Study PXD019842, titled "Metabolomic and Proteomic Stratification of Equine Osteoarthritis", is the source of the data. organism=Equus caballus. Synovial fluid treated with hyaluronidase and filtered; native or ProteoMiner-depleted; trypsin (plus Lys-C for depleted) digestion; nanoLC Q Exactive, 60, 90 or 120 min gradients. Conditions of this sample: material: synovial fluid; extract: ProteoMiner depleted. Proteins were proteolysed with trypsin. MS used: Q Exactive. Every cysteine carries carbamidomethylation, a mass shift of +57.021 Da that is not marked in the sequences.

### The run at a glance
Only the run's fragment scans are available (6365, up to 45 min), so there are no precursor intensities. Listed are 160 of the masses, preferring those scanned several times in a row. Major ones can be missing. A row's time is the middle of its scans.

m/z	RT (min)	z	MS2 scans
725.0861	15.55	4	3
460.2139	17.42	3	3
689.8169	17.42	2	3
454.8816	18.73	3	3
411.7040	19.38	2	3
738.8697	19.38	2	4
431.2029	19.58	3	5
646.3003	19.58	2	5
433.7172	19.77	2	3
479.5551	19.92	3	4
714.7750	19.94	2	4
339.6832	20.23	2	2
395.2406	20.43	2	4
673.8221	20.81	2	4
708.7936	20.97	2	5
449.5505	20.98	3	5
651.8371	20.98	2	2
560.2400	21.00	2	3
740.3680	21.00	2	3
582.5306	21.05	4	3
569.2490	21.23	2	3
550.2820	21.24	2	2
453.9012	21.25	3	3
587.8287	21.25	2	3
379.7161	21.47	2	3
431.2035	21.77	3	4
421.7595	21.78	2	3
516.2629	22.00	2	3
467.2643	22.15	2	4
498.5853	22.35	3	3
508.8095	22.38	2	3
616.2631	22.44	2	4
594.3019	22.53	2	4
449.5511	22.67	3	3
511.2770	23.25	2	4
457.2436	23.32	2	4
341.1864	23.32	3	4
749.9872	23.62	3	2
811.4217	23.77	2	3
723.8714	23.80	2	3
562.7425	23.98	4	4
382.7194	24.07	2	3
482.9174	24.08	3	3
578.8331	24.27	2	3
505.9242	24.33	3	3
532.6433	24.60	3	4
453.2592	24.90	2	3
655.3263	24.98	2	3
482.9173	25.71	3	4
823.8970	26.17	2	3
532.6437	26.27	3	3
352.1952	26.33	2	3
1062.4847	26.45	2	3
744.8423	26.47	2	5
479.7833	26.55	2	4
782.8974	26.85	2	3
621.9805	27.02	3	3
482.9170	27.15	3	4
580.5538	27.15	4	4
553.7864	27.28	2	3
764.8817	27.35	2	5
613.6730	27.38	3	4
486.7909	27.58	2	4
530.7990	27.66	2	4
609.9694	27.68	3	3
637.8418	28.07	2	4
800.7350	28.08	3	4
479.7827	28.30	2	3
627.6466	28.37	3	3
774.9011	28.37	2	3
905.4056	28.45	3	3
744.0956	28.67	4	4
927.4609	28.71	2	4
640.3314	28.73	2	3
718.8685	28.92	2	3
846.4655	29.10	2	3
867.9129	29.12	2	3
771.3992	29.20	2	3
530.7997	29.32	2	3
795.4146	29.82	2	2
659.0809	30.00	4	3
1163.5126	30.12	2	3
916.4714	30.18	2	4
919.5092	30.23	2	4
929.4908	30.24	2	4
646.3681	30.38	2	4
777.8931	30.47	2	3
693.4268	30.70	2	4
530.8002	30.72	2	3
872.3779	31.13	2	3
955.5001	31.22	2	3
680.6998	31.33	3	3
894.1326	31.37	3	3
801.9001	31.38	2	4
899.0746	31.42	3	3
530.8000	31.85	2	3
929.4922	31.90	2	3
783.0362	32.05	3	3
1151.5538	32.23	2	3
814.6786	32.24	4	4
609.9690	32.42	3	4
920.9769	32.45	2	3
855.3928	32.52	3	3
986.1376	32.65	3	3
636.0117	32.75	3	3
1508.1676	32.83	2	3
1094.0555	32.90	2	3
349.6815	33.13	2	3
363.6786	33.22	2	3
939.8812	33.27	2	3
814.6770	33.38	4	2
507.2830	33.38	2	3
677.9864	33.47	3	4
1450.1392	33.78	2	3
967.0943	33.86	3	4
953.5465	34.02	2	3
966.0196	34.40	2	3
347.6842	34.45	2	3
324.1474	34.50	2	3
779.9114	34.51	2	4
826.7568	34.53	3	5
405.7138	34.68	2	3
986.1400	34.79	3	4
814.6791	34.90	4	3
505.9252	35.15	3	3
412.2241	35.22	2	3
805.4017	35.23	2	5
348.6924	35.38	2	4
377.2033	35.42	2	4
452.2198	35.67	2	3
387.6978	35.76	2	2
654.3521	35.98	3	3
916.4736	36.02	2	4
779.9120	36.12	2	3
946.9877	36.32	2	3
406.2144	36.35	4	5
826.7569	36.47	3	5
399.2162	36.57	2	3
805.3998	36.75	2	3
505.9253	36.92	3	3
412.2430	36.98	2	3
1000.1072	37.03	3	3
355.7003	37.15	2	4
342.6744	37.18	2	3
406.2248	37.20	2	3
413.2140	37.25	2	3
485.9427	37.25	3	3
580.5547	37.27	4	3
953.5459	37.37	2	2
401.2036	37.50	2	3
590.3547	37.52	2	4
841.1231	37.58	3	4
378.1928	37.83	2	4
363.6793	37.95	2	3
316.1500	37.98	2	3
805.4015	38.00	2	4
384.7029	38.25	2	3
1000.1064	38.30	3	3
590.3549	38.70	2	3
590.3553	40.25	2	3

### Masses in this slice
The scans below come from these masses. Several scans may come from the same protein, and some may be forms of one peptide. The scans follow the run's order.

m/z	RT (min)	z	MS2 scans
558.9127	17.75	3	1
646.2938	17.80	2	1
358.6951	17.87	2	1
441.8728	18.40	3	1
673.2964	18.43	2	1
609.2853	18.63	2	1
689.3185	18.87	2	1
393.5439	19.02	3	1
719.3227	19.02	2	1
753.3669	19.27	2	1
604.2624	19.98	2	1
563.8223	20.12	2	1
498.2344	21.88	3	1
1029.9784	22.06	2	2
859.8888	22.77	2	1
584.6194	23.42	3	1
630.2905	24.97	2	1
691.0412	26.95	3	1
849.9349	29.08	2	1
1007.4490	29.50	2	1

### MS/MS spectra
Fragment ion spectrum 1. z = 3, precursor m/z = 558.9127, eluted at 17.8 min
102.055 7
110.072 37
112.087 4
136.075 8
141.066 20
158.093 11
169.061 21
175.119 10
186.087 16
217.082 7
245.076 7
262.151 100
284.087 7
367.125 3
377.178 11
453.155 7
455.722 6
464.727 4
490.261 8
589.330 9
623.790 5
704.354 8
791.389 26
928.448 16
Proposed peptide: ANDETSEHSDVIDSR
Posterior probability: 0.99
Lower-ranked matches: n/a
Protein: Secreted phosphoprotein 1 (SPP1, F7AYC1)
Interpreted peaks:
102.055 7 E immonium
110.072 37 H immonium
112.087 4 R-NH3 immonium
136.075 8 n/a
141.066 20 n/a
158.093 11 a2
169.061 21 b2-NH3
175.119 10 y1
186.087 16 b2
217.082 7 internal SE
245.076 7 internal DE
262.151 100 y2
284.087 7 b3-NH3
367.125 3 n/a
377.178 11 y3
453.155 7 n/a
455.722 6 y8-H2O²⁺
464.727 4 y8²⁺
490.261 8 y4
589.330 9 y5
623.790 5 n/a
704.354 8 y6
791.389 26 y7
928.448 16 y8

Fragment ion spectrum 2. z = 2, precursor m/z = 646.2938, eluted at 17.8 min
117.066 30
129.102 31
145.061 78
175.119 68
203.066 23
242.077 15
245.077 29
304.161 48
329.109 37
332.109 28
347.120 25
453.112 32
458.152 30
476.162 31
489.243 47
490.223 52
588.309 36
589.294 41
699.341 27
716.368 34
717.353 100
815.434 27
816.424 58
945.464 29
Proposed peptide: SGSDEVQVGQ(deam)ER
Posterior probability: 0.55
Lower-ranked matches: SGSDEVQ(deam)VGQER - 0.40
Protein: Complement C3 (C3, A0A9L0RG95)
Interpreted peaks (first sequence):
117.066 30 a2
129.102 31 n/a
145.061 78 b2
175.119 68 y1
203.066 23 internal SD
242.077 15 n/a
245.077 29 internal DE
304.161 48 y2
329.109 37 b4-H2O
332.109 28 internal SDE
347.120 25 b4
453.112 32 n/a
458.152 30 b5-H2O
476.162 31 b5
489.243 47 n/a
490.223 52 y4
588.309 36 n/a
589.294 41 y5
699.341 27 y6-H2O
716.368 34 n/a
717.353 100 y6
815.434 27 n/a
816.424 58 y7
945.464 29 y8

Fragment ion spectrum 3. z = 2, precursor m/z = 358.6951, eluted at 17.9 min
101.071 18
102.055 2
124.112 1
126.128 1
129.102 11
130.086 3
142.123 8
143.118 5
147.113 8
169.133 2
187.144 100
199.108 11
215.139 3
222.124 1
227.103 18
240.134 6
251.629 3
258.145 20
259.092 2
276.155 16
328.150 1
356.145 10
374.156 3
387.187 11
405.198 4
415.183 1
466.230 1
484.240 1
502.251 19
Proposed peptide: TLPSEAV
Posterior probability: 0.90
Lower-ranked matches: n/a
Protein: Histamine H2 receptor (HRH2, A0A9L0RFI2)
Interpreted peaks:
101.071 18 n/a
102.055 2 E immonium
124.112 1 n/a
126.128 1 n/a
129.102 11 n/a
130.086 3 n/a
142.123 8 n/a
143.118 5 n/a
147.113 8 n/a
169.133 2 n/a
187.144 100 a2
199.108 11 n/a
215.139 3 b2
222.124 1 n/a
227.103 18 n/a
240.134 6 n/a
251.629 3 n/a
258.145 20 n/a
259.092 2 n/a
276.155 16 n/a
328.150 1 n/a
356.145 10 n/a
374.156 3 n/a
387.187 11 y4-H2O
405.198 4 y4
415.183 1 n/a
466.230 1 n/a
484.240 1 y5-H2O
502.251 19 y5

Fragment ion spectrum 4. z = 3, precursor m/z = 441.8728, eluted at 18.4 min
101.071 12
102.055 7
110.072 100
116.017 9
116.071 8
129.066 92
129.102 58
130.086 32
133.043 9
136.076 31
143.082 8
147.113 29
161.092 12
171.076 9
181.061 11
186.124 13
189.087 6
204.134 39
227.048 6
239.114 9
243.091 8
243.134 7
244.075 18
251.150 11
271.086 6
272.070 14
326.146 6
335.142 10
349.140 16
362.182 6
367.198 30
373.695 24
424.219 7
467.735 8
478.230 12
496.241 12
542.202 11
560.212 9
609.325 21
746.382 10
Proposed peptide: QCTSTHLEYGK
Posterior probability: 0.99
Lower-ranked matches: n/a
Protein: Complement factor H (CFH, F7E3H8)
Interpreted peaks:
101.071 12 a1
102.055 7 E immonium
110.072 100 H immonium
116.017 9 n/a
116.071 8 n/a
129.066 92 n/a
129.102 58 y1-H2O
130.086 32 y1-NH3
133.043 9 C(cam) immonium
136.076 31 Y immonium
143.082 8 n/a
147.113 29 y1
161.092 12 internal TS-CO
171.076 9 internal TS-H2O
181.061 11 n/a
186.124 13 y2-H2O
189.087 6 internal TS
204.134 39 y2
227.048 6 n/a
239.114 9 internal TH
243.091 8 n/a
243.134 7 internal LE
244.075 18 n/a
251.150 11 internal HL
271.086 6 b2-H2O
272.070 14 b2-NH3
326.146 6 internal STH
335.142 10 n/a
349.140 16 b6-H2O²⁺
362.182 6 n/a
367.198 30 y3
373.695 24 y6²⁺
424.219 7 y7²⁺
467.735 8 y8²⁺
478.230 12 y4-H2O
496.241 12 y4
542.202 11 n/a
560.212 9 b5-H2O
609.325 21 y5
746.382 10 y6

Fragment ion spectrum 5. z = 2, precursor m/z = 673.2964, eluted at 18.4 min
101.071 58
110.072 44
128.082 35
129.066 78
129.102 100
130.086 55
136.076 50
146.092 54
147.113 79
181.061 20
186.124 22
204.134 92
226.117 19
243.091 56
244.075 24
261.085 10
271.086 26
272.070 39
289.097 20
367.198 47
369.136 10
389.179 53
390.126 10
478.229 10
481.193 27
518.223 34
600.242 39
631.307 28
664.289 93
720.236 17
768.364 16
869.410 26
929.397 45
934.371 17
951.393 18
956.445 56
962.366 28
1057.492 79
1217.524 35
Relative to scan 4, the neutral mass is about 21.98 Da heavier. Recurring here: scan 4's y1, y2 and y3. Moved by the same mass: scan 4's y4 to 518.223, y5 to 631.307, y6 to 768.364.
Proposed peptide: QCTSTHLEYGK and a sodium ion in place of a proton (+21.982 Da), position not fixed by the fragments
Posterior probability: 0.90
Lower-ranked matches: n/a
Protein: Complement factor H (CFH, F7E3H8)
Interpreted peaks:
101.071 58 a1
110.072 44 H immonium
128.082 35 n/a
129.066 78 n/a
129.102 100 y1-H2O
130.086 55 y1-NH3
136.076 50 Y immonium
146.092 54 n/a
147.113 79 y1
181.061 20 n/a
186.124 22 y2-H2O
204.134 92 y2
226.117 19 n/a
243.091 56 n/a
244.075 24 n/a
261.085 10 n/a
271.086 26 b2-H2O
272.070 39 b2-NH3
289.097 20 b2
367.198 47 y3
369.136 10 n/a
389.179 53 n/a
390.126 10 n/a
478.229 10 n/a
481.193 27 b8-H2O²⁺
518.223 34 y4
600.242 39 b10²⁺
631.307 28 y5
664.289 93 prec-H2O²⁺
720.236 17 n/a
768.364 16 y6
869.410 26 y7
929.397 45 n/a
934.371 17 n/a
951.393 18 n/a
956.445 56 y8
962.366 28 b8-NH3
1057.492 79 y9
1217.524 35 y10

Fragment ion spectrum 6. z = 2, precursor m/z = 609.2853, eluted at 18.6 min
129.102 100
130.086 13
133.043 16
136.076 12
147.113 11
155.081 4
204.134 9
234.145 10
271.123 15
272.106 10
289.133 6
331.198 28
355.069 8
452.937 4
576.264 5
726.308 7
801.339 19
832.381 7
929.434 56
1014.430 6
Proposed peptide: CKPGYVTADGK and a sodium ion in place of a proton (+21.982 Da), position not fixed by the fragments
Posterior probability: 0.40
Lower-ranked matches: n/a
Protein: Complement factor H (CFH, F7E3H8), if the peptide is right
Interpreted peaks:
129.102 100 y1-H2O
130.086 13 y1-NH3
133.043 16 a1
136.076 12 Y immonium
147.113 11 y1
155.081 4 internal PG
204.134 9 y2
234.145 10 n/a
271.123 15 b2-H2O
272.106 10 b2-NH3
289.133 6 b2
331.198 28 n/a
355.069 8 n/a
452.937 4 n/a
576.264 5 n/a
726.308 7 n/a
801.339 19 n/a
832.381 7 y8
929.434 56 y9
1014.430 6 b9

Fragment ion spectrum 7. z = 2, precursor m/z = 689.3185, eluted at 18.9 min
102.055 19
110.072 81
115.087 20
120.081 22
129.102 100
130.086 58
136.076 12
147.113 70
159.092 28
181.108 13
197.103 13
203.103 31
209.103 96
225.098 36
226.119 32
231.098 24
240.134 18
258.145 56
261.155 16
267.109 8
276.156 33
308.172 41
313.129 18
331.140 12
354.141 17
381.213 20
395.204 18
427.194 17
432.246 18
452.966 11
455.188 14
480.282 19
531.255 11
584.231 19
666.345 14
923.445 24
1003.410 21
Proposed peptide: TESHEQSFGVEK
Posterior probability: 0.99
Lower-ranked matches: n/a
Protein: Factor VII-activating protease (HABP2, A0A5F5PJC3)
Interpreted peaks:
102.055 19 E immonium
110.072 81 H immonium
115.087 20 n/a
120.081 22 F immonium
129.102 100 y1-H2O
130.086 58 y1-NH3
136.076 12 n/a
147.113 70 y1
159.092 28 n/a
181.108 13 n/a
197.103 13 internal SH-CO
203.103 31 a2
209.103 96 n/a
225.098 36 internal SH
226.119 32 n/a
231.098 24 b2
240.134 18 n/a
258.145 56 y2-H2O
261.155 16 n/a
267.109 8 internal HE
276.156 33 y2
308.172 41 n/a
313.129 18 n/a
331.140 12 n/a
354.141 17 internal ESH
381.213 20 n/a
395.204 18 n/a
427.194 17 a4
432.246 18 y4
452.966 11 n/a
455.188 14 b4
480.282 19 n/a
531.255 11 n/a
584.231 19 b5
666.345 14 y6
923.445 24 y8
1003.410 21 b9

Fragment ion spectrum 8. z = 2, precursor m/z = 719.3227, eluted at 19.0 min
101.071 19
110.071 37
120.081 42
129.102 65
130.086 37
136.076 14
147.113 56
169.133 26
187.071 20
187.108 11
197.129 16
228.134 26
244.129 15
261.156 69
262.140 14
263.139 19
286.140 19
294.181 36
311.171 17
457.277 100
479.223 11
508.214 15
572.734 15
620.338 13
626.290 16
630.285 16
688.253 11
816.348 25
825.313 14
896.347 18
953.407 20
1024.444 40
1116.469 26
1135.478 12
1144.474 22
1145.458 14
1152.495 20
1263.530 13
Proposed peptide: ADVQAHGEGQEFK plus a sodium ion in place of a proton (+21.982 Da), site not determined
Posterior probability: 0.90
Lower-ranked matches: n/a
Protein: Inter-alpha-trypsin inhibitor heavy chain H1 (ITIH1, A0A9L0S1S1)
Interpreted peaks:
101.071 19 Q immonium
110.071 37 H immonium
120.081 42 F immonium
129.102 65 y1-H2O
130.086 37 y1-NH3
136.076 14 n/a
147.113 56 y1
169.133 26 n/a
187.071 20 b2
187.108 11 n/a
197.129 16 n/a
228.134 26 internal VQ
244.129 15 n/a
261.156 69 n/a
262.140 14 n/a
263.139 19 n/a
286.140 19 b3
294.181 36 y2
311.171 17 n/a
457.277 100 n/a
479.223 11 n/a
508.214 15 n/a
572.734 15 b11²⁺
620.338 13 n/a
626.290 16 y11²⁺
630.285 16 y5
688.253 11 n/a
816.348 25 y7
825.313 14 n/a
896.347 18 n/a
953.407 20 y8
1024.444 40 y9
1116.469 26 n/a
1135.478 12 y10-NH3
1144.474 22 n/a
1145.458 14 n/a
1152.495 20 y10
1263.530 13 n/a

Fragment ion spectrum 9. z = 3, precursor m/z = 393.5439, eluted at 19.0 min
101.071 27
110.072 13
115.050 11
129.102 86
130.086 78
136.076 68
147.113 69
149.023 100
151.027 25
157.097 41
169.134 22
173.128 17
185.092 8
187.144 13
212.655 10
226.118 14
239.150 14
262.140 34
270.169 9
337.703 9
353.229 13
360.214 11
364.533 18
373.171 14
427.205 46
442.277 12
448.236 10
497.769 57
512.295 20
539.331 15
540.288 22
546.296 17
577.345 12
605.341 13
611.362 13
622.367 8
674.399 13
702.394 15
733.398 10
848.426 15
Proposed peptide: SPVRVSYQDK
Posterior probability: 0.99
Lower-ranked matches: n/a
Protein: SMB domain-containing protein (F6VTD3)
Interpreted peaks:
101.071 27 Q immonium
110.072 13 n/a
115.050 11 n/a
129.102 86 y1-H2O
130.086 78 y1-NH3
136.076 68 Y immonium
147.113 69 y1
149.023 100 n/a
151.027 25 n/a
157.097 41 a2
169.134 22 n/a
173.128 17 n/a
185.092 8 b2
187.144 13 n/a
212.655 10 n/a
226.118 14 n/a
239.150 14 n/a
262.140 34 y2
270.169 9 b5²⁺
337.703 9 n/a
353.229 13 internal PVR
360.214 11 n/a
364.533 18 y9³⁺
373.171 14 y3-NH3
427.205 46 n/a
442.277 12 internal VRVS
448.236 10 y7²⁺
497.769 57 y8²⁺
512.295 20 n/a
539.331 15 b5
540.288 22 n/a
546.296 17 y9²⁺
577.345 12 n/a
605.341 13 n/a
611.362 13 n/a
622.367 8 n/a
674.399 13 n/a
702.394 15 internal PVRVSY
733.398 10 n/a
848.426 15 n/a

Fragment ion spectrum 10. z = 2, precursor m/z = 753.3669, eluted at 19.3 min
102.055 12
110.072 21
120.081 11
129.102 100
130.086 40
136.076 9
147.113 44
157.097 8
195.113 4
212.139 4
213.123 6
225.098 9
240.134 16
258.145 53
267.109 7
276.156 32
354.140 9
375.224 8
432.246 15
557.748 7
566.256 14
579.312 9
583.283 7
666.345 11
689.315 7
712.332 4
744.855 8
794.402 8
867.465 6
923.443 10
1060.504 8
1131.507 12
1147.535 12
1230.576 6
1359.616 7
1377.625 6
Compared with scan 7, the neutral mass is about 128.10 Da heavier. Recurring here: that scan's y1, y2, y4, y6 and y8. Moved by the same mass: scan 7's b4 to 583.283 (b5 here), b5 to 712.332 (b6 here), b9 to 1131.507 (b10 here).
Proposed peptide: KTESHEQSFGVEK
Posterior probability: 0.99
Lower-ranked matches: n/a
Protein: Factor VII-activating protease (HABP2, A0A5F5PJC3)
Interpreted peaks:
102.055 12 E immonium
110.072 21 H immonium
120.081 11 F immonium
129.102 100 y1-H2O
130.086 40 y1-NH3
136.076 9 n/a
147.113 44 y1
157.097 8 internal GV
195.113 4 n/a
212.139 4 b2-H2O
213.123 6 b2-NH3
225.098 9 internal SH
240.134 16 n/a
258.145 53 y2-H2O
267.109 7 internal HE
276.156 32 y2
354.140 9 internal ESH
375.224 8 y3
432.246 15 y4
557.748 7 b10-NH3²⁺
566.256 14 b10²⁺
579.312 9 y5
583.283 7 b5
666.345 11 y6
689.315 7 y12²⁺
712.332 4 b6
744.855 8 prec-NH3²⁺
794.402 8 y7
867.465 6 n/a
923.443 10 y8
1060.504 8 y9
1131.507 12 b10
1147.535 12 y10
1230.576 6 b11
1359.616 7 b12
1377.625 6 y12

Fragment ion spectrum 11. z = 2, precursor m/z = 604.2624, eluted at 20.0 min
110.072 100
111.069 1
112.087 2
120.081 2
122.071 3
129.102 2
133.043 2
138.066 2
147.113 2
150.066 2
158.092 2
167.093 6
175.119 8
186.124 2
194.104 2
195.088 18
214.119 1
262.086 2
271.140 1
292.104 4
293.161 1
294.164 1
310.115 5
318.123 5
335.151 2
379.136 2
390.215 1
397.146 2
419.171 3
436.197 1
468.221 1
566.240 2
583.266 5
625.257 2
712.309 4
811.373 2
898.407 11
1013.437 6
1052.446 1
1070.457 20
Proposed peptide: HGDSVEFTCR
Posterior probability: 0.99
Lower-ranked matches: n/a
Protein: Complement factor H (CFH, F7E3H8)
Interpreted peaks:
110.072 100 H immonium
111.069 1 n/a
112.087 2 R-NH3 immonium
120.081 2 F immonium
122.071 3 n/a
129.102 2 n/a
133.043 2 C(cam) immonium
138.066 2 n/a
147.113 2 n/a
150.066 2 n/a
158.092 2 y1-NH3
167.093 6 a2
175.119 8 y1
186.124 2 n/a
194.104 2 n/a
195.088 18 b2
214.119 1 n/a
262.086 2 internal TC
271.140 1 n/a
292.104 4 b3-H2O
293.161 1 n/a
294.164 1 n/a
310.115 5 b3
318.123 5 y2-NH3
335.151 2 y2
379.136 2 b4-H2O
390.215 1 n/a
397.146 2 b4
419.171 3 y3-NH3
436.197 1 y3
468.221 1 n/a
566.240 2 y4-NH3
583.266 5 y4
625.257 2 b6
712.309 4 y5
811.373 2 y6
898.407 11 y7
1013.437 6 y8
1052.446 1 y9-H2O
1070.457 20 y9

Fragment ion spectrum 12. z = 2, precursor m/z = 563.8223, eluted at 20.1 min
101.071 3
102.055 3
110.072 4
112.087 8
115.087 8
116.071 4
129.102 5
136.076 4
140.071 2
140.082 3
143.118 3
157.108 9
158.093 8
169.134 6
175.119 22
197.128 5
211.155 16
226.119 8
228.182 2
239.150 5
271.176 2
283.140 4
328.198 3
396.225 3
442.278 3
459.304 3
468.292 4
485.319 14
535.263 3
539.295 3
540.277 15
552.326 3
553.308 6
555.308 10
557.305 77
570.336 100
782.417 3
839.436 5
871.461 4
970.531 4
Proposed peptide: RVVSDPQGIR
Posterior probability: 0.99
Lower-ranked matches: n/a
Protein: lysozyme (LYZ, F7CU94)
Interpreted peaks:
101.071 3 Q immonium
102.055 3 n/a
110.072 4 n/a
112.087 8 R-NH3 immonium
115.087 8 n/a
116.071 4 n/a
129.102 5 n/a
136.076 4 n/a
140.071 2 n/a
140.082 3 n/a
143.118 3 n/a
157.108 9 y1-H2O
158.093 8 y1-NH3
169.134 6 n/a
175.119 22 y1
197.128 5 n/a
211.155 16 n/a
226.119 8 internal PQ
228.182 2 a2
239.150 5 b2-NH3
271.176 2 y2-NH3
283.140 4 internal PQG
328.198 3 y3-NH3
396.225 3 internal PQGI
442.278 3 b4
459.304 3 n/a
468.292 4 n/a
485.319 14 n/a
535.263 3 n/a
539.295 3 b5-H2O
540.277 15 b5-NH3
552.326 3 n/a
553.308 6 y5-NH3
555.308 10 prec-NH3²⁺
557.305 77 b5
570.336 100 y5
782.417 3 b7
839.436 5 b8
871.461 4 y8
970.531 4 y9

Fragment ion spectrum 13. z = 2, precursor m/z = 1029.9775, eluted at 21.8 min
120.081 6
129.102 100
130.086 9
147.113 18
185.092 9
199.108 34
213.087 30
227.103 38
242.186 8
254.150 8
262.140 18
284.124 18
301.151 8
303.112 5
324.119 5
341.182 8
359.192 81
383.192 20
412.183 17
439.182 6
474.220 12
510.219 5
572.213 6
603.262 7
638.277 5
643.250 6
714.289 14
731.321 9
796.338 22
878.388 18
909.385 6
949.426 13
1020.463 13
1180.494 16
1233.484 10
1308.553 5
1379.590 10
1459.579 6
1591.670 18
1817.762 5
Proposed peptide: LKPEPDAQCAAFQEDPDK
Posterior probability: 0.99
Lower-ranked matches: n/a
Protein: Albumin (ALB, P35747)
Interpreted peaks:
120.081 6 F immonium
129.102 100 y1-H2O
130.086 9 y1-NH3
147.113 18 y1
185.092 9 internal PD-CO
199.108 34 internal PE-CO
213.087 30 internal PD
227.103 38 internal PE
242.186 8 b2
254.150 8 n/a
262.140 18 y2
284.124 18 internal PDA
301.151 8 n/a
303.112 5 internal CAA
324.119 5 n/a
341.182 8 y3-H2O
359.192 81 y3
383.192 20 n/a
412.183 17 internal PDAQ
439.182 6 internal PEPD
474.220 12 y4
510.219 5 internal PEPDA
572.213 6 internal PDAQC
603.262 7 y5
638.277 5 internal PEPDAQ
643.250 6 internal PDAQCA
714.289 14 y6-NH3
731.321 9 y6
796.338 22 y14²⁺
878.388 18 y7
909.385 6 y16²⁺
949.426 13 y8
1020.463 13 y9
1180.494 16 y10
1233.484 10 n/a
1308.553 5 y11
1379.590 10 y12
1459.579 6 n/a
1591.670 18 y14
1817.762 5 y16

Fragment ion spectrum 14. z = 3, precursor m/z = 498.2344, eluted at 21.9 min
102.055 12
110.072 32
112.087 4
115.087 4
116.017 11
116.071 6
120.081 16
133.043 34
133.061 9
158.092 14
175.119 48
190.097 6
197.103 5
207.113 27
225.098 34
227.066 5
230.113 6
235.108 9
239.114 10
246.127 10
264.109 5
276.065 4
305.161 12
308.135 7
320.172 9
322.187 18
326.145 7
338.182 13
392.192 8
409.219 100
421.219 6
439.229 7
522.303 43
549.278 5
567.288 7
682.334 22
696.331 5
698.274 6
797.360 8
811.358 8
Proposed peptide: ISHTQEDCLSFR
Posterior probability: 0.99
Lower-ranked matches: n/a
Protein: Complement C3 (C3, A0A9L0RG95)
Interpreted peaks:
102.055 12 E immonium
110.072 32 H immonium
112.087 4 R-NH3 immonium
115.087 4 n/a
116.017 11 n/a
116.071 6 n/a
120.081 16 F immonium
133.043 34 C(cam) immonium
133.061 9 n/a
158.092 14 y1-NH3
175.119 48 y1
190.097 6 n/a
197.103 5 internal SH-CO
207.113 27 internal SF-CO
225.098 34 internal SH
227.066 5 n/a
230.113 6 internal TQ
235.108 9 internal SF
239.114 10 internal HT
246.127 10 n/a
264.109 5 n/a
276.065 4 internal DC
305.161 12 y2-NH3
308.135 7 internal SHT-H2O
320.172 9 b3-H2O
322.187 18 y2
326.145 7 internal SHT
338.182 13 b3
392.192 8 y3-NH3
409.219 100 y3
421.219 6 b4-H2O
439.229 7 b4
522.303 43 y4
549.278 5 b5-H2O
567.288 7 b5
682.334 22 y5
696.331 5 b6
698.274 6 n/a
797.360 8 y6
811.358 8 b7

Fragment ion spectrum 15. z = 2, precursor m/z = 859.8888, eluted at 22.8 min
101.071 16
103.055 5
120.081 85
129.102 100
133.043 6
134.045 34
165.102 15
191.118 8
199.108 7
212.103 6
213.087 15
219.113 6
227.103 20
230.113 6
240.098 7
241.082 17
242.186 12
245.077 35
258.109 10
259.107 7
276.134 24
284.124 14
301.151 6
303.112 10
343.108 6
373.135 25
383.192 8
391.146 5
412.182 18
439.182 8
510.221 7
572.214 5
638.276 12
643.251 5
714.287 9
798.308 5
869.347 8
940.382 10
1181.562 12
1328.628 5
Relative to scan 13, the neutral mass is about 340.18 Da lighter. The peaks in common include scan 13's b2. Shifted by that mass: that scan's y4 to 134.045 (y1 here), y6 to 391.146 (y3 here).
Proposed peptide: LKPEPDAQCAAFQED
Posterior probability: 0.75
Lower-ranked matches: n/a
Protein: Albumin (ALB, P35747), if the peptide is right
Interpreted peaks:
101.071 16 Q immonium
103.055 5 n/a
120.081 85 F immonium
129.102 100 n/a
133.043 6 C(cam) immonium
134.045 34 y1
165.102 15 n/a
191.118 8 n/a
199.108 7 n/a
212.103 6 n/a
213.087 15 n/a
219.113 6 n/a
227.103 20 n/a
230.113 6 n/a
240.098 7 n/a
241.082 17 n/a
242.186 12 b2
245.077 35 y2-H2O
258.109 10 n/a
259.107 7 n/a
276.134 24 n/a
284.124 14 internal PDA
301.151 6 n/a
303.112 10 internal CAA
343.108 6 n/a
373.135 25 y3-H2O
383.192 8 n/a
391.146 5 y3
412.182 18 internal PDAQ
439.182 8 internal PEPD
510.221 7 internal PEPDA
572.214 5 internal PDAQC
638.276 12 internal PEPDAQ
643.251 5 internal PDAQCA
714.287 9 n/a
798.308 5 n/a
869.347 8 n/a
940.382 10 n/a
1181.562 12 b11
1328.628 5 b12

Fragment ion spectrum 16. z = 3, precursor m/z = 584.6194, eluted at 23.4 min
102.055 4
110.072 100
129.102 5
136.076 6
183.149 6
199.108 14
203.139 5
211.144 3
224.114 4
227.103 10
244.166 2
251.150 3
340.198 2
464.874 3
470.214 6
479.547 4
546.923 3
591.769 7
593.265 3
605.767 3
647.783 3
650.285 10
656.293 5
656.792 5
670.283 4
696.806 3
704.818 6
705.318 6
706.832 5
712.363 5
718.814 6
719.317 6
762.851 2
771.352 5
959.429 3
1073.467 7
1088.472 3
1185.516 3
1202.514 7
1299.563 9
Proposed peptide: LPESERLPCSENHLA
Posterior probability: 0.65
Lower-ranked matches: n/a
Protein: Albumin (ALB, P35747), if the peptide is right
Interpreted peaks:
102.055 4 E immonium
110.072 100 H immonium
129.102 5 n/a
136.076 6 n/a
183.149 6 a2
199.108 14 internal PE-CO
203.139 5 y2
211.144 3 b2
224.114 4 n/a
227.103 10 internal PE
244.166 2 n/a
251.150 3 internal HL
340.198 2 y3
464.874 3 n/a
470.214 6 n/a
479.547 4 n/a
546.923 3 y14³⁺
591.769 7 n/a
593.265 3 n/a
605.767 3 n/a
647.783 3 n/a
650.285 10 n/a
656.293 5 n/a
656.792 5 n/a
670.283 4 n/a
696.806 3 n/a
704.818 6 n/a
705.318 6 n/a
706.832 5 b12²⁺
712.363 5 b6
718.814 6 n/a
719.317 6 n/a
762.851 2 n/a
771.352 5 y13²⁺
959.429 3 n/a
1073.467 7 n/a
1088.472 3 n/a
1185.516 3 n/a
1202.514 7 n/a
1299.563 9 n/a

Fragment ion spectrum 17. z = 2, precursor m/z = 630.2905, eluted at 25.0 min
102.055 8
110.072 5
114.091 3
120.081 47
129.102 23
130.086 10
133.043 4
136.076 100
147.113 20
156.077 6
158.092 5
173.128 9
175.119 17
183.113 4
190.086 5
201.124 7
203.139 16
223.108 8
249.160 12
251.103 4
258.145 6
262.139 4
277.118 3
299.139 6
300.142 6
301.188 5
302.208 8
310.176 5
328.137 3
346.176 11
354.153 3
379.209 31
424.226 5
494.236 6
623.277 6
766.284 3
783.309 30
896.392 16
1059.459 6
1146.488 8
Proposed peptide: LSYICEDGFR
Posterior probability: 0.99
Lower-ranked matches: n/a
Protein: a variant or close relative of Complement factor H (CFH, F7E3H8)
Interpreted peaks:
102.055 8 E immonium
110.072 5 n/a
114.091 3 n/a
120.081 47 F immonium
129.102 23 n/a
130.086 10 n/a
133.043 4 C(cam) immonium
136.076 100 Y immonium
147.113 20 n/a
156.077 6 n/a
158.092 5 y1-NH3
173.128 9 a2
175.119 17 y1
183.113 4 b2-H2O
190.086 5 n/a
201.124 7 b2
203.139 16 n/a
223.108 8 internal SY-CO
249.160 12 n/a
251.103 4 internal SY
258.145 6 n/a
262.139 4 n/a
277.118 3 n/a
299.139 6 n/a
300.142 6 n/a
301.188 5 n/a
302.208 8 n/a
310.176 5 n/a
328.137 3 n/a
346.176 11 b3-H2O
354.153 3 n/a
379.209 31 y3
424.226 5 n/a
494.236 6 y4
623.277 6 y5
766.284 3 y6-NH3
783.309 30 y6
896.392 16 y7
1059.459 6 y8
1146.488 8 y9

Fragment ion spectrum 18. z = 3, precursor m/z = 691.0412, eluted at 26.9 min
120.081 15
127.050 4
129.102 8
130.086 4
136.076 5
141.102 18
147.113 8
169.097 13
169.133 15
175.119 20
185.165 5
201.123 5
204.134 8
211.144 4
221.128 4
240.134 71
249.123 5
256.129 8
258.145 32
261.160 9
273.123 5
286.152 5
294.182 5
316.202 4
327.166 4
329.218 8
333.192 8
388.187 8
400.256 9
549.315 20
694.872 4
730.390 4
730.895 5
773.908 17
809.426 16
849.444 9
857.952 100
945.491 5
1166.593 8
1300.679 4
Proposed peptide: GSLVPASAANLQAARDFVQR
Posterior probability: 0.90
Lower-ranked matches: n/a
Protein: Inter-alpha-trypsin inhibitor heavy chain H1 (ITIH1, A0A9L0S1S1)
Interpreted peaks:
120.081 15 F immonium
127.050 4 b2-H2O
129.102 8 n/a
130.086 4 n/a
136.076 5 n/a
141.102 18 internal PA-CO
147.113 8 n/a
169.097 13 internal PA
169.133 15 n/a
175.119 20 y1
185.165 5 n/a
201.123 5 internal SL
204.134 8 n/a
211.144 4 n/a
221.128 4 n/a
240.134 71 b3-H2O
249.123 5 n/a
256.129 8 internal PAS
258.145 32 b3
261.160 9 n/a
273.123 5 n/a
286.152 5 y2-NH3
294.182 5 n/a
316.202 4 n/a
327.166 4 internal PASA
329.218 8 n/a
333.192 8 n/a
388.187 8 n/a
400.256 9 n/a
549.315 20 y4
694.872 4 y12²⁺
730.390 4 y13²⁺
730.895 5 y13²⁺ 13C
773.908 17 y14²⁺
809.426 16 y15²⁺
849.444 9 y16-NH3²⁺
857.952 100 y16²⁺
945.491 5 y8-NH3
1166.593 8 n/a
1300.679 4 y11-NH3

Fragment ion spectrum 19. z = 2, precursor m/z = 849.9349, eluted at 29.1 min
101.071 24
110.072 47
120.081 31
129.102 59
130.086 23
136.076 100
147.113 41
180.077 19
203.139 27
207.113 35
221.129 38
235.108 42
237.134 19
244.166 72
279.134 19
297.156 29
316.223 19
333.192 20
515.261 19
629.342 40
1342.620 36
Proposed peptide: unidentified

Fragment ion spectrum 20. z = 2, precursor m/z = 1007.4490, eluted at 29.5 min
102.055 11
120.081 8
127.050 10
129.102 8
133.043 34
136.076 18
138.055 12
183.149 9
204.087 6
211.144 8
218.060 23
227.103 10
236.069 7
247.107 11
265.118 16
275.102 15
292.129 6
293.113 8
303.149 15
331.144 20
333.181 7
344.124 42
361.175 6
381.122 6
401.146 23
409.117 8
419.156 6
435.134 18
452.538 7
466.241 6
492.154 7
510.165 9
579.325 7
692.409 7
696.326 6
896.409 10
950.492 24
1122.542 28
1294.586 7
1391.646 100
Proposed peptide: EYCGIPGDGDEELLRFSG
Posterior probability: 0.99
Lower-ranked matches: n/a
Protein: Protein AMBP (AMBP, A0A5F5PEG5)
Interpreted peaks:
102.055 11 a1
120.081 8 F immonium
127.050 10 n/a
129.102 8 n/a
133.043 34 C(cam) immonium
136.076 18 Y immonium
138.055 12 n/a
183.149 9 internal IP-CO
204.087 6 n/a
211.144 8 internal IP
218.060 23 internal CG
227.103 10 n/a
236.069 7 n/a
247.107 11 n/a
265.118 16 a2
275.102 15 b2-H2O
292.129 6 y3-H2O
293.113 8 b2
303.149 15 n/a
331.144 20 internal CGI
333.181 7 n/a
344.124 42 n/a
361.175 6 n/a
381.122 6 internal YCG
401.146 23 n/a
409.117 8 n/a
419.156 6 n/a
435.134 18 b3-H2O
452.538 7 n/a
466.241 6 y4
492.154 7 b4-H2O
510.165 9 b4
579.325 7 y5
692.409 7 y6
696.326 6 y13²⁺
896.409 10 n/a
950.492 24 y8
1122.542 28 y10
1294.586 7 y12
1391.646 100 y13

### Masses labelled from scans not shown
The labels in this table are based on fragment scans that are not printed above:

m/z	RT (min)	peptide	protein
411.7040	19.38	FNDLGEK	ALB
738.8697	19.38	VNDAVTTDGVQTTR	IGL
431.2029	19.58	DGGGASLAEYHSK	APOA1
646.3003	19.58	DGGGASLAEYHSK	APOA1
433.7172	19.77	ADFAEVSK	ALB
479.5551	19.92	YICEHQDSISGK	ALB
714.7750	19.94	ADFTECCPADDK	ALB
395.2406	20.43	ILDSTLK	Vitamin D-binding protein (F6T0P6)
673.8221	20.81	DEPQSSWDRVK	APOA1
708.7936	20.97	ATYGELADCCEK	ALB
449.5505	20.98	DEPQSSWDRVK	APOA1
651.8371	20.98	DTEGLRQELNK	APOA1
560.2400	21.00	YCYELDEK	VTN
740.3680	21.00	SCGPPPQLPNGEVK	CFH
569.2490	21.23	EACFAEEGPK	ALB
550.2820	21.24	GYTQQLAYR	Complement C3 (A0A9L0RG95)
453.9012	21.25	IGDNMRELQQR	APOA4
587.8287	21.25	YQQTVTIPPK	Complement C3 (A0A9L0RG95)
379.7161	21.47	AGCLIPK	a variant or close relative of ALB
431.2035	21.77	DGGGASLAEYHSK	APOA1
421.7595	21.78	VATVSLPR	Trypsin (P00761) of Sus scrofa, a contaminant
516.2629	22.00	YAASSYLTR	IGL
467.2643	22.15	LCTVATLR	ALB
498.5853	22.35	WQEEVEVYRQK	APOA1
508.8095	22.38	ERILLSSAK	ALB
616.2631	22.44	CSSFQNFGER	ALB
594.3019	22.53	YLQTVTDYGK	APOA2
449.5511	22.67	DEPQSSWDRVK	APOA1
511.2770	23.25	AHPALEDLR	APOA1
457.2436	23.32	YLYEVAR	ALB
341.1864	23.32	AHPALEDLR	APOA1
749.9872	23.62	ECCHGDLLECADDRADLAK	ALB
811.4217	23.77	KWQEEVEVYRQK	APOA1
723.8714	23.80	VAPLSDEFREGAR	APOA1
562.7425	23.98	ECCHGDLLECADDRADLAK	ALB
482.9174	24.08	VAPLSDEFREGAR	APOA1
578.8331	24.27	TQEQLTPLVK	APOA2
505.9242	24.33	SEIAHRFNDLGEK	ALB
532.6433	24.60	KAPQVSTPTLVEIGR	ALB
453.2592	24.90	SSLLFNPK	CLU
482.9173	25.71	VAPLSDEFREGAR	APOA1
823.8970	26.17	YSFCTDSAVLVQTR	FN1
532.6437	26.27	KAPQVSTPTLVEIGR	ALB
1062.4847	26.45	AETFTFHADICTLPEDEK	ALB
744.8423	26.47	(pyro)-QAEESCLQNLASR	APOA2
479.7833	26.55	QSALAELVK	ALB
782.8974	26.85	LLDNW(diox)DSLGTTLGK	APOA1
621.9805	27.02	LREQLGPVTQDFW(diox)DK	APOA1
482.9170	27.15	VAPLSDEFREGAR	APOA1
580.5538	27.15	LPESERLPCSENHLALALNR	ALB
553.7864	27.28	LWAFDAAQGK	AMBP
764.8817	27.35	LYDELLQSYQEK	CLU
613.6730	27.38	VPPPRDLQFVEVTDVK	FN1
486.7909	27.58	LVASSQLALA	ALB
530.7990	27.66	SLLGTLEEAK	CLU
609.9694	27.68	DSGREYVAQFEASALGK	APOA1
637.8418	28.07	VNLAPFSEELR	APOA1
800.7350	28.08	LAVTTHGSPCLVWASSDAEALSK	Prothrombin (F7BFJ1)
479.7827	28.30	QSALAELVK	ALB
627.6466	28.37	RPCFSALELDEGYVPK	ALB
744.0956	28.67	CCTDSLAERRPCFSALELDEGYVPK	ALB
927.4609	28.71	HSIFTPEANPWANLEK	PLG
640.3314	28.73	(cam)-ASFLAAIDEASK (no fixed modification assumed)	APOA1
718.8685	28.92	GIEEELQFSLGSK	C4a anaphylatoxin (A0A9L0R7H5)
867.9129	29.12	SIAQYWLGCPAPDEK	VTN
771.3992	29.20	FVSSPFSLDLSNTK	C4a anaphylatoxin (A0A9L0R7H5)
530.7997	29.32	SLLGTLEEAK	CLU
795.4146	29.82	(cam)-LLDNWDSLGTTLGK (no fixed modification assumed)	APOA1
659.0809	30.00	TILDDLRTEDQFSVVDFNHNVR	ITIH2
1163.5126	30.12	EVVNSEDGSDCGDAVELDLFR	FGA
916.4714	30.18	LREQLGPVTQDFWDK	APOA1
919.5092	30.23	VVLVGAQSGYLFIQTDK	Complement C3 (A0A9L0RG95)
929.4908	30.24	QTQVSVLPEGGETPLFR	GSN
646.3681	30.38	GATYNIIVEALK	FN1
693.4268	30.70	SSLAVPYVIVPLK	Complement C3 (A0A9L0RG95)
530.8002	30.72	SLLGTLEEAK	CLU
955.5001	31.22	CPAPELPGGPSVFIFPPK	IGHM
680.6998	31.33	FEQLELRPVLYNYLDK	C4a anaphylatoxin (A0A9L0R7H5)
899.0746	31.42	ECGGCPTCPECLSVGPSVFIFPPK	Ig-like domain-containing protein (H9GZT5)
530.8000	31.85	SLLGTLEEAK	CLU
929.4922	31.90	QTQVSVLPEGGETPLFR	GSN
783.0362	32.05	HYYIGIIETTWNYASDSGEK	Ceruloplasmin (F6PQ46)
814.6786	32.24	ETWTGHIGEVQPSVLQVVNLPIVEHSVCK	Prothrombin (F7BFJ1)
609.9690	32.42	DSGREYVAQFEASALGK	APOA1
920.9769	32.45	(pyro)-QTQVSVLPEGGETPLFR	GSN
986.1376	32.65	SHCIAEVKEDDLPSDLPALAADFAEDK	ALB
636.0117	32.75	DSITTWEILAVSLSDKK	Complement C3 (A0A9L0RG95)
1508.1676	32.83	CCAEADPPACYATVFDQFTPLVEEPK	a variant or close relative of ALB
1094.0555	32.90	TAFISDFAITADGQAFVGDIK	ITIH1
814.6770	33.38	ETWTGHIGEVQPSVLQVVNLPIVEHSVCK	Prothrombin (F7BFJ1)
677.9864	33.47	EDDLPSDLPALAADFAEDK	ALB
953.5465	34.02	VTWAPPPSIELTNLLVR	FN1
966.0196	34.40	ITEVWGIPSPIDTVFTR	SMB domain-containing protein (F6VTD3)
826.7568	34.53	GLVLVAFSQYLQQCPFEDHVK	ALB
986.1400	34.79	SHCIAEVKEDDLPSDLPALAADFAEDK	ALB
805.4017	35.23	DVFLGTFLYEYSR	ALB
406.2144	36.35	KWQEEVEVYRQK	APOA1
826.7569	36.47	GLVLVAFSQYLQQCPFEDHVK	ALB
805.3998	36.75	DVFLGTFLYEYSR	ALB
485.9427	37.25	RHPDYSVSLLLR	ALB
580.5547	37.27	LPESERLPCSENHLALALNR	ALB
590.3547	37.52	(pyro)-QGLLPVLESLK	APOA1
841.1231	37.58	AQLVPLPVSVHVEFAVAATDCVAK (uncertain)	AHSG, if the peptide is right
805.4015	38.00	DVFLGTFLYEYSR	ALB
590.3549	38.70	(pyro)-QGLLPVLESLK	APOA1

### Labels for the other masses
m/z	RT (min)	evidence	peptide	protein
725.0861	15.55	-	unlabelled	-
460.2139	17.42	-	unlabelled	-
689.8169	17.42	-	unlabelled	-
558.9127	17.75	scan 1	ANDETSEHSDVIDSR	SPP1
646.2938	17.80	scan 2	SGSDEVQVGQ(deam)ER (site uncertain)	Complement C3 (A0A9L0RG95)
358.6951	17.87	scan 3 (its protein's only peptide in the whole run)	TLPSEAV	HRH2 (rests on one peptide)
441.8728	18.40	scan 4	QCTSTHLEYGK	CFH
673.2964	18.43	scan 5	QCTSTHLEYGK, carrying a sodium ion in place of a proton (+21.982 Da) at an undetermined site	CFH
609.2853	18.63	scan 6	CKPGYVTADGK plus a sodium ion in place of a proton (+21.982 Da), site not determined (only a guess)	CFH, if the peptide is right
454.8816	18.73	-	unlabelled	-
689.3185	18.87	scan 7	TESHEQSFGVEK	HABP2
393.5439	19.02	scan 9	SPVRVSYQDK	SMB domain-containing protein (F6VTD3)
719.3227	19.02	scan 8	ADVQAHGEGQEFK, carrying a sodium ion in place of a proton (+21.982 Da) at an undetermined site	ITIH1
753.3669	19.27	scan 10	KTESHEQSFGVEK	HABP2
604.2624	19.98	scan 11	HGDSVEFTCR	CFH
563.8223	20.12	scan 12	RVVSDPQGIR	LYZ
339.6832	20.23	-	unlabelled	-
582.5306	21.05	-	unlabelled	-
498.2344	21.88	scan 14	ISHTQEDCLSFR	Complement C3 (A0A9L0RG95)
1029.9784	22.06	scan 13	LKPEPDAQCAAFQEDPDK	ALB
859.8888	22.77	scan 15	LKPEPDAQCAAFQED (uncertain)	ALB, if the peptide is right
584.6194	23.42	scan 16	LPESERLPCSENHLA (uncertain)	ALB, if the peptide is right
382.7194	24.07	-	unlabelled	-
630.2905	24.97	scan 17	LSYICEDGFR	a variant or close relative of CFH
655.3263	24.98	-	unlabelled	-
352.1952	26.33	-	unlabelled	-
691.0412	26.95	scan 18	GSLVPASAANLQAARDFVQR	ITIH1
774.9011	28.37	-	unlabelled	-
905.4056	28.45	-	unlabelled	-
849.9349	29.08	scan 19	unlabelled	-
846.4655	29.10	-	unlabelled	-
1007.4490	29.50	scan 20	EYCGIPGDGDEELLRFSG	AMBP
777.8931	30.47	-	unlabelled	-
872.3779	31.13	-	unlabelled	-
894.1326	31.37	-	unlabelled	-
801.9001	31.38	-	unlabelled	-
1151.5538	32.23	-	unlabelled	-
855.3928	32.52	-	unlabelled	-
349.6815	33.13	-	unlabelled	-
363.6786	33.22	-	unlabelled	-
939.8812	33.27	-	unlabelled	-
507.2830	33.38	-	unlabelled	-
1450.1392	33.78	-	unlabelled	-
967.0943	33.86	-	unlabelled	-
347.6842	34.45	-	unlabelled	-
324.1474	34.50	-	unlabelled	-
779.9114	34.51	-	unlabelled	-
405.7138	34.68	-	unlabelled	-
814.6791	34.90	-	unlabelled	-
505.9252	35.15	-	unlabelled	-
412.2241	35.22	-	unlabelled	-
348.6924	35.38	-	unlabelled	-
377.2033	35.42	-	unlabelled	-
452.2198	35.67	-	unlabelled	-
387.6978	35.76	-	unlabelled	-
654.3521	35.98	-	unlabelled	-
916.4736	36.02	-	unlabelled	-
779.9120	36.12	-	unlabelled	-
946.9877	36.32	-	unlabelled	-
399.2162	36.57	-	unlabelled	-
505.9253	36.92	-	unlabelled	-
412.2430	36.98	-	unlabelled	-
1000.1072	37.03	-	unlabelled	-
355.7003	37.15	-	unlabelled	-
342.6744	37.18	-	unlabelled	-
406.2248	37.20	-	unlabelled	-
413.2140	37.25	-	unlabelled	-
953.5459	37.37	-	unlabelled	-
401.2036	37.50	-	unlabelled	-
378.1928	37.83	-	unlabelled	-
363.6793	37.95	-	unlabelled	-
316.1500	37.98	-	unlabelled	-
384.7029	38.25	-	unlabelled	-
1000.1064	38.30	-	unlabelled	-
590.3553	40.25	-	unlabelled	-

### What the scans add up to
- Scans 2 and 14: 2 peptides of Complement C3 (C3, A0A9L0RG95). These scans cover residues 1524-1535 and 1644-1655 of its 1736 residues.
- Scans 4, 5, 11 and 17: 3 peptides of Complement factor H (CFH, F7E3H8) or of its close relatives. Scan 6 may belong here too.
- Scans 7 and 10: 2 peptides of Factor VII-activating protease (HABP2, A0A5F5PJC3). These scans cover residues 341-353 of its 519 residues.
- Scans 8 and 18: 2 peptides of Inter-alpha-trypsin inhibitor heavy chain H1 (ITIH1, A0A9L0S1S1). These scans cover residues 341-360 and 524-536 of its 908 residues.